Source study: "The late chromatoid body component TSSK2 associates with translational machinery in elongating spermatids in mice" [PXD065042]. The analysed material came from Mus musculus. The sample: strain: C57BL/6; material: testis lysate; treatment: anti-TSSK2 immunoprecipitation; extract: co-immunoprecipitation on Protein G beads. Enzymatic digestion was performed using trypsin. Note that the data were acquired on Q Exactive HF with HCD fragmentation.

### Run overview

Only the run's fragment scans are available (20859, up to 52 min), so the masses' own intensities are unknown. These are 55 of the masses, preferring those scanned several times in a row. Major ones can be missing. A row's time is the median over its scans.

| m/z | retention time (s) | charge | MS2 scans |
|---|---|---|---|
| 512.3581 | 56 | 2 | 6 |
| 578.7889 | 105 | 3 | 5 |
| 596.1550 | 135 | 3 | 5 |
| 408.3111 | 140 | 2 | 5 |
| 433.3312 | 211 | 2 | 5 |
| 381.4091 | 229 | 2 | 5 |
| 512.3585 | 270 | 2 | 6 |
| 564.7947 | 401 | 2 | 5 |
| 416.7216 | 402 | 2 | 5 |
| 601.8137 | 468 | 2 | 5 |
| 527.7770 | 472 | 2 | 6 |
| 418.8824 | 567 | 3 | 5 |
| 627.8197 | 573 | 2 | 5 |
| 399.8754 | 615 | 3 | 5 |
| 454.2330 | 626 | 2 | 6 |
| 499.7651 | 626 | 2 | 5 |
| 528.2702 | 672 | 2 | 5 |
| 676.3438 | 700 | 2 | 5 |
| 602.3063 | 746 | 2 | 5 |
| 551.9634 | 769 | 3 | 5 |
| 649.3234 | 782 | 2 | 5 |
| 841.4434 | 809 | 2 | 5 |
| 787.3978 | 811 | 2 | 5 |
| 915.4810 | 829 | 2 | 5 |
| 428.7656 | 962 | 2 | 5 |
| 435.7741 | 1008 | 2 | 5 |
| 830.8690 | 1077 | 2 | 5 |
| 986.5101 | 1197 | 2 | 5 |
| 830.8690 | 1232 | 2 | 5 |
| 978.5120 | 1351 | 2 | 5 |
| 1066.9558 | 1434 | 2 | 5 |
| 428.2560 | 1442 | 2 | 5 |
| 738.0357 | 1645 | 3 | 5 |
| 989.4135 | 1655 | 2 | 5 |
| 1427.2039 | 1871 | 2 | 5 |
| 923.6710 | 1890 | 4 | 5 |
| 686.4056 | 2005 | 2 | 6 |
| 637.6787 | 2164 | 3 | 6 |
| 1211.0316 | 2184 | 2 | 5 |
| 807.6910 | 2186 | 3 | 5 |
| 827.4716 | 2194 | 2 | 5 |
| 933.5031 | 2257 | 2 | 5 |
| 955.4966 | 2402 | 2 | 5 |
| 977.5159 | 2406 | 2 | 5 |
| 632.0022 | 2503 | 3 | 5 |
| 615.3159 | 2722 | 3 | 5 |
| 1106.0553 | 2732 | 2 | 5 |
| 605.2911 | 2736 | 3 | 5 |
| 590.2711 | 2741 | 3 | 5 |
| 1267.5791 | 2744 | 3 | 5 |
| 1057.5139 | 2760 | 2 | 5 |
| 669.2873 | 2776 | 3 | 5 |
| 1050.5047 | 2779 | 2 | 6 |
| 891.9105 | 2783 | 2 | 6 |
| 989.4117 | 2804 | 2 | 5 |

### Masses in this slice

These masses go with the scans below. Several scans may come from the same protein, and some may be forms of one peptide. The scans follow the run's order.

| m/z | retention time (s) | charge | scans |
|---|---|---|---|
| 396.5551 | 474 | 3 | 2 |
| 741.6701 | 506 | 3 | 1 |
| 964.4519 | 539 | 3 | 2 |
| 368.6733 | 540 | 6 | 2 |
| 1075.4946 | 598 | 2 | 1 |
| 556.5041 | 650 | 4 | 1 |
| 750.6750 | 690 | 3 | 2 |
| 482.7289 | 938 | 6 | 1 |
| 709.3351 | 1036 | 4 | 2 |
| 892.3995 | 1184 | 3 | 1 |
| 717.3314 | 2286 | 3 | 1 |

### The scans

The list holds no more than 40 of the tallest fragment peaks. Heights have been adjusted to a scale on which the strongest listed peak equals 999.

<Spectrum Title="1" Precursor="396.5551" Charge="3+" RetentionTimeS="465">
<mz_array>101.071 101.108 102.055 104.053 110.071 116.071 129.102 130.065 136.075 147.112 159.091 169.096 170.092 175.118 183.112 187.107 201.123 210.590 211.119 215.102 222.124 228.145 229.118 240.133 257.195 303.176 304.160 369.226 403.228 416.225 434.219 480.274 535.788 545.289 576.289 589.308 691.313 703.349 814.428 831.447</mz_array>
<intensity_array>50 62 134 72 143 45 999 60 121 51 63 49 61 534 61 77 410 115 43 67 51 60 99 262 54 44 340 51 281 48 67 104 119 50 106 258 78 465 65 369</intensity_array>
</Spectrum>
Fragment matches: 175.12 (y1 +R) | 304.16 (y2 +E) | 403.23 (y3 +V) | 589.31 (y4 +W) | 703.35 (y5 +N) | 831.45 (y6 +K) | 416.23 (y6^2) | 480.27 (y7^2 +K) | 229.12 (b2 +VE) | 535.79 (y8-H2O^2) | 201.12 (a2) | 257.20 (internal KK) | 101.11 (immonium K) | 102.06 (immonium E) | 159.09 (immonium W)
First choice: VEKKNWVER
Confidence: 0.99
Other candidates: none
Source protein: Immunoglobulin heavy constant gamma 2A (Ighg2a, P01865) (or a close relative)

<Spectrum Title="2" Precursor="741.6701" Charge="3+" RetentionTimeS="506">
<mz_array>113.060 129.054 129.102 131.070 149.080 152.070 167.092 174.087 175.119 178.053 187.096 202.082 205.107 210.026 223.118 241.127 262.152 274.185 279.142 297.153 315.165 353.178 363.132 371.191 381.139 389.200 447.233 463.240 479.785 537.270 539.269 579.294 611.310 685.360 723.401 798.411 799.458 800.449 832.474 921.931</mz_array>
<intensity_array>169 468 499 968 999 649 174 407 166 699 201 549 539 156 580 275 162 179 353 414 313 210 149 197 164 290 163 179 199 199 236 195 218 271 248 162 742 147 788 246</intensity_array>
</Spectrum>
Fragment matches: no assignments
First choice: no peptide assigned

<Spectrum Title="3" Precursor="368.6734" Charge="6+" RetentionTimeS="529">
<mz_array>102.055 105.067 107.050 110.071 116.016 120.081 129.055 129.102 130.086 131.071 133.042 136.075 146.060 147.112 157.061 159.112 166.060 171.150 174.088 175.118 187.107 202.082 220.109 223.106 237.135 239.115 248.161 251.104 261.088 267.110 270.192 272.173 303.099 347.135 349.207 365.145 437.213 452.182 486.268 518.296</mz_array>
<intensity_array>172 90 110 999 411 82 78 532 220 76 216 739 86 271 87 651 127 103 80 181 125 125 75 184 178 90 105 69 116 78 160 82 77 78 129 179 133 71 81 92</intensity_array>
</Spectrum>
Fragment matches: 147.11 (y1 +K) | 248.16 (y2 +T) | 349.21 (y3 +T) | 486.27 (y4 +H) | 202.08 (b2 +NS) | 365.15 (b3 +Y) | 452.18 (b4 +S) | 129.10 (y1-H2O) | 130.09 (y1-NH3) | 347.14 (b3-H2O) | 174.09 (a2) | 159.11 (internal SV-CO) | 187.11 (internal SV) | 223.11 (internal SY-CO) | 237.14 (internal VH) | 239.12 (internal HT) | 251.10 (internal SY) | 267.11 (internal HE) | 437.21 (internal HEGL) | 102.06 (immonium E) | 110.07 (immonium H) | 133.04 (immonium C(cam)) | 136.08 (immonium Y)
First choice: NSYSC[Carbamidomethyl]SVVHEGLHNHHTTK
Confidence: 0.90
Other candidates: none
Source protein: Immunoglobulin heavy constant gamma 2A (Ighg2a, P01865) (or a close relative)

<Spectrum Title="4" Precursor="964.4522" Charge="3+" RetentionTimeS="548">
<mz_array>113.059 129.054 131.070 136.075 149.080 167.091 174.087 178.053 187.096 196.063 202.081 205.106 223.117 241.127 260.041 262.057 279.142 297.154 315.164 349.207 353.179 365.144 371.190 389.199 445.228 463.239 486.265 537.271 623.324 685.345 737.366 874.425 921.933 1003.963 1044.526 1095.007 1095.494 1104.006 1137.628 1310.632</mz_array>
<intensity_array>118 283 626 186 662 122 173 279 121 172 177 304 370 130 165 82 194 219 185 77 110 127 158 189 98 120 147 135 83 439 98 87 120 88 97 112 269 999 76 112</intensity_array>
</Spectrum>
Fragment matches: 349.21 (y3 +TTK) | 486.27 (y4 +H) | 623.32 (y5 +H) | 737.37 (y6 +N) | 874.43 (y7 +H) | 1044.53 (y9 +GL) | 1310.63 (y11 +HE) | 921.93 (y16^2) | 1104.01 (y19^2 +NSY) | 685.35 (b5) | 1095.01 (y19-H2O^2) | 1095.49 (y19-NH3^2) | 365.14 (internal NSY) | 136.08 (immonium Y)
First choice: NWVERNSYSC[Carbamidomethyl]SVVHEGLHNHHTTK
Confidence: 0.90
Other candidates: none
Source protein: Immunoglobulin heavy constant gamma 2A (Ighg2a, P01865) (or a close relative)

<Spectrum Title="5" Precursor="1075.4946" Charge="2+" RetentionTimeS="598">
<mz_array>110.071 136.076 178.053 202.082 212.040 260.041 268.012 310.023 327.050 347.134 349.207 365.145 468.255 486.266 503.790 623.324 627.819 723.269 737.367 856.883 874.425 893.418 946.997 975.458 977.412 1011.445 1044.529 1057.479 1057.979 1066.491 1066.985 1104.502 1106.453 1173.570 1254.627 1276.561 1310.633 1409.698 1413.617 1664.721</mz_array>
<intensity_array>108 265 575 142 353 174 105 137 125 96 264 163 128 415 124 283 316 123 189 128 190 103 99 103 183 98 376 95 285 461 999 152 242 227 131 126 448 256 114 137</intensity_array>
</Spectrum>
Against scan 3, the neutral mass is about 57.02 Da lighter. Shared peaks include that scan's b2, b3, y3 and y4.
Fragment matches: 349.21 (y3 +TTK) | 486.27 (y4 +H) | 623.32 (y5 +H) | 737.37 (y6 +N) | 874.43 (y7 +H) | 1044.53 (y9 +GL) | 1173.57 (y10 +E) | 1310.63 (y11 +H) | 1409.70 (y12 +V) | 893.42 (y16^2) | 202.08 (b2 +NS) | 365.15 (b3 +Y) | 977.41 (b9) | 1106.45 (b10 +E) | 1276.56 (b12 +GL) | 1413.62 (b13 +H) | 1664.72 (b15 +NH) | 468.26 (y4-H2O) | 347.13 (b3-H2O) | 723.27 (b7-H2O) | 1066.49 (prec-H2O^2) | 1066.99 (prec-NH3^2) | 110.07 (immonium H) | 136.08 (immonium Y)
First choice: NSYSCSVVHEGLHNHHTTK
Confidence: 0.99
Other candidates: none
Source protein: Immunoglobulin heavy constant gamma 2A (Ighg2a, P01865) (or a close relative)

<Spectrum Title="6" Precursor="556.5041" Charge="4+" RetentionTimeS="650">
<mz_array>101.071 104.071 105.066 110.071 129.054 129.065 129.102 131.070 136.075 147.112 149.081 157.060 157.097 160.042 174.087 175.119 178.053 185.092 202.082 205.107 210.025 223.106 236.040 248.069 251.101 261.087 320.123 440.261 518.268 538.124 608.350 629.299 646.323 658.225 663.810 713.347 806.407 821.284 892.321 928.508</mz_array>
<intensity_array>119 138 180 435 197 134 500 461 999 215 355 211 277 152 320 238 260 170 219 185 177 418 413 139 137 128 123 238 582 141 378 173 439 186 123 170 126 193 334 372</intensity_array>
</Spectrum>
Fragment matches: 147.11 (y1 +K) | 663.81 (y11^2) | 713.35 (y12^2 +V) | 806.41 (y14^2 +SV) | 202.08 (b2 +NS) | 129.10 (y1-H2O) | 174.09 (a2) | 110.07 (immonium H) | 136.08 (immonium Y)
First choice: NSYSC[Carbamidomethyl]SVVHEGLHNHH[Oxidation]TTK
Confidence: 0.10
Other candidates: NSYSC[Carbamidomethyl]SVVH[Oxidation]EGLHNHHTTK, 0.10; NSYSC[Carbamidomethyl]SVVHEGLH[Oxidation]NHHTTK, 0.10; NSYSC[Carbamidomethyl]SVVHEGLHNH[Oxidation]HTTK, 0.10; something else, 0.60
These differ only in where the modification sits.
Source protein: Immunoglobulin heavy constant gamma 2A (Ighg2a, P01865) (or a close relative), if the peptide is right

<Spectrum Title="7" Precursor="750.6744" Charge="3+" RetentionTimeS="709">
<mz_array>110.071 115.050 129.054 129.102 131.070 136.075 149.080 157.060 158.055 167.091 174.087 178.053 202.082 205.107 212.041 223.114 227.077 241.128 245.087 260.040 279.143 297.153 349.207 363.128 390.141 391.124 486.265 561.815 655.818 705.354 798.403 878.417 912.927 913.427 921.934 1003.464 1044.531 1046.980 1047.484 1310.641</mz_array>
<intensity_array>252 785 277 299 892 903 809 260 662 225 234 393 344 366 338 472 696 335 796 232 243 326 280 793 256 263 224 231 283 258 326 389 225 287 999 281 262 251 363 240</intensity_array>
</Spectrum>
Relative to scan 3, the neutral mass is about 43.00 Da heavier. The peaks in common include scan 3's y3 and y4. Moved by the same mass: that scan's b2 to 245.09.
Fragment matches: 349.21 (y3 +TTK) | 486.27 (y4 +H) | 1044.53 (y9) | 1310.64 (y11 +HE) | 655.82 (y11^2) | 705.35 (y12^2 +V) | 798.40 (y14^2 +SV) | 878.42 (y15^2 +C[Carbamidomethyl]) | 921.93 (y16^2 +S) | 1003.46 (y17^2 +Y) | 1046.98 (y18^2 +S) | 158.06 (b1 +[Carbamyl]-N) | 245.09 (b2 +S) | 129.10 (y1-H2O) | 912.93 (y16-H2O^2) | 913.43 (y16-NH3^2) | 227.08 (b2-H2O) | 390.14 (b3-H2O) | 391.12 (b3-NH3) | 110.07 (immonium H) | 136.08 (immonium Y) | 1047.48 (y18^2 iso1)
First choice: [Carbamyl]-NSYSC[Carbamidomethyl]SVVHEGLHNHHTTK
Confidence: 0.90
Other candidates: none
Source protein: Immunoglobulin heavy constant gamma 2A (Ighg2a, P01865) (or a close relative)

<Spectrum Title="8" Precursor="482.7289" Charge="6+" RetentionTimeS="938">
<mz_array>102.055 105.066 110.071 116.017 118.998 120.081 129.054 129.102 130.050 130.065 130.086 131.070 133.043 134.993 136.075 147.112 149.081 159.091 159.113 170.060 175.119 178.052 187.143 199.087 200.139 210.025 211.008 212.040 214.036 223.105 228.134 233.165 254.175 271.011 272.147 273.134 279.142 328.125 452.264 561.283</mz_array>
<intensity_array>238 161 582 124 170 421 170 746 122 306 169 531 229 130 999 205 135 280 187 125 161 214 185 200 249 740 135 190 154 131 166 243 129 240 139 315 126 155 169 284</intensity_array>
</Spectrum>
Fragment matches: 147.11 (y1 +K) | 129.10 (y1-H2O) | 130.09 (y1-NH3) | 273.13 (a2) | 102.06 (immonium E) | 110.07 (immonium H) | 133.04 (immonium C(cam)) | 136.08 (immonium Y) | 159.09 (immonium W)
First choice: NWVERNSYSC[Carbamidomethyl]SVVHEGLHNHHTTK
Confidence: 0.60
Other candidates: something else, 0.40
Source protein: Immunoglobulin heavy constant gamma 2A (Ighg2a, P01865) (or a close relative), if the peptide is right

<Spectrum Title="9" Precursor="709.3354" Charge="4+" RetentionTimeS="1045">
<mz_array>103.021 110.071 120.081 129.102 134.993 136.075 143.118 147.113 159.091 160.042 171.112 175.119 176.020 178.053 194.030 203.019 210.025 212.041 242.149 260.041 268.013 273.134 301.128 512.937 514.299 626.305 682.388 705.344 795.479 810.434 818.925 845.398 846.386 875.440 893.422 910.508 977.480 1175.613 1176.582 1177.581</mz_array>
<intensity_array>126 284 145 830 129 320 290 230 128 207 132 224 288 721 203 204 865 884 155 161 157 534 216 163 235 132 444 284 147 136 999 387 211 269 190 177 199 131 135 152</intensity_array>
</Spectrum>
Fragment matches: 147.11 (y1 +K) | 705.34 (y12^2) | 893.42 (y16^2) | 845.40 (y22^3) | 301.13 (b2 +NW) | 129.10 (y1-H2O) | 273.13 (a2) | 110.07 (immonium H) | 136.08 (immonium Y) | 159.09 (immonium W)
First choice: NWVERNSYSCSVVHEGLHNHHTTK
Confidence: 0.60
Other candidates: something else, 0.40
Source protein: Immunoglobulin heavy constant gamma 2A (Ighg2a, P01865) (or a close relative), if the peptide is right

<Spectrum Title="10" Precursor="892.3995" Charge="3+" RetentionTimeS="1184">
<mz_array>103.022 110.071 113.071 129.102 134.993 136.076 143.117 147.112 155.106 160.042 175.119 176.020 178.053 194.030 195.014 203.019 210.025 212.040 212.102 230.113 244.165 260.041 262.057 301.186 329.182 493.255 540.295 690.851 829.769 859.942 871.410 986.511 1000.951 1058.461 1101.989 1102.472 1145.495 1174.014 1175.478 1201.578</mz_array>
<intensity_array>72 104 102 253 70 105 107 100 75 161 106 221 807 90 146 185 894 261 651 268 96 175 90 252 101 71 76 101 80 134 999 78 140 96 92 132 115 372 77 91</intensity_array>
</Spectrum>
Fragment matches: 175.12 (y1 +R) | 493.26 (y8^2) | 871.41 (y15^2) | 1000.95 (y18^2 +SGD) | 1058.46 (y19^2 +D) | 1101.99 (y20^2 +S) | 1145.50 (y21^2 +S) | 1174.01 (y22^2 +G) | 230.11 (b3 +ASA) | 329.18 (b4 +V) | 212.10 (b3-H2O) | 301.19 (a4)
First choice: ASAVGSSDSGDPGC[Carbamidomethyl]LEAEPGELERER
Confidence: 0.90
Other candidates: none
Source protein: Myosin phosphatase Rho-interacting protein (Mprip, P97434)

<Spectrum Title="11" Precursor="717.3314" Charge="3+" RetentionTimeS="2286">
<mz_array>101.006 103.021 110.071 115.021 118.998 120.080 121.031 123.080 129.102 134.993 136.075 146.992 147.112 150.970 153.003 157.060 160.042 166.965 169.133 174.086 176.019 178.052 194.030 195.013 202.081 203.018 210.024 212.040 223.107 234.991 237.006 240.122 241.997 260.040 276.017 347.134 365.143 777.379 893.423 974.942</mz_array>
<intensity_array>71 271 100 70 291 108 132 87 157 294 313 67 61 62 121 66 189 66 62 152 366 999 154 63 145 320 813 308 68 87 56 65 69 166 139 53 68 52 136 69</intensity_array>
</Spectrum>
Same neutral mass as scan 5, at another charge, but 28 min later. Recurring here: scan 5's b2, b3 and y16^2.
Fragment matches: 147.11 (y1 +K) | 893.42 (y16^2) | 202.08 (b2 +NS) | 365.14 (b3 +Y) | 129.10 (y1-H2O) | 347.13 (b3-H2O) | 174.09 (a2) | 110.07 (immonium H) | 136.08 (immonium Y)
First choice: NSYSCSVVHEGLHNHHTTK
Confidence: 0.60
Other candidates: something else, 0.40
Source protein: Immunoglobulin heavy constant gamma 2A (Ighg2a, P01865) (or a close relative), if the peptide is right

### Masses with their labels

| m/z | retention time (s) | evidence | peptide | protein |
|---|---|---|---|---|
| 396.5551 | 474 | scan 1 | VEKKNWVER | Ighg2a (or a close relative) |
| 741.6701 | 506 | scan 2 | unlabelled | - |
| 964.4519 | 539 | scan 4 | NWVERNSYSC[Carbamidomethyl]SVVHEGLHNHHTTK | Ighg2a (or a close relative) |
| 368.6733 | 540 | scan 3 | NSYSC[Carbamidomethyl]SVVHEGLHNHHTTK | Ighg2a (or a close relative) |
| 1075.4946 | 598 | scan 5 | NSYSCSVVHEGLHNHHTTK | Ighg2a (or a close relative) |
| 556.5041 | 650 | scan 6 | NSYSC[Carbamidomethyl]SVVHEGLHNHH[Oxidation]TTK (only a guess) | Ighg2a (or a close relative), if the peptide is right |
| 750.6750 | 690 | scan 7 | [Carbamyl]-NSYSC[Carbamidomethyl]SVVHEGLHNHHTTK | Ighg2a (or a close relative) |
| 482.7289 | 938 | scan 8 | NWVERNSYSC[Carbamidomethyl]SVVHEGLHNHHTTK (uncertain) | Ighg2a (or a close relative), if the peptide is right |
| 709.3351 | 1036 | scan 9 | NWVERNSYSCSVVHEGLHNHHTTK (uncertain) | Ighg2a (or a close relative), if the peptide is right |
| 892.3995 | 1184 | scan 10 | ASAVGSSDSGDPGC[Carbamidomethyl]LEAEPGELERER | Mprip |
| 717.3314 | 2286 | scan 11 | NSYSCSVVHEGLHNHHTTK (uncertain) | Ighg2a (or a close relative), if the peptide is right |

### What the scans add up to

- Scans 1, 3, 4, 5 and 7: 3 peptides of Immunoglobulin heavy constant gamma 2A (Ighg2a, P01865). These scans cover residues 294-321 of its 398 residues. Each could also come from a close relative. Scans 6, 8, 9 and 11 may belong here too.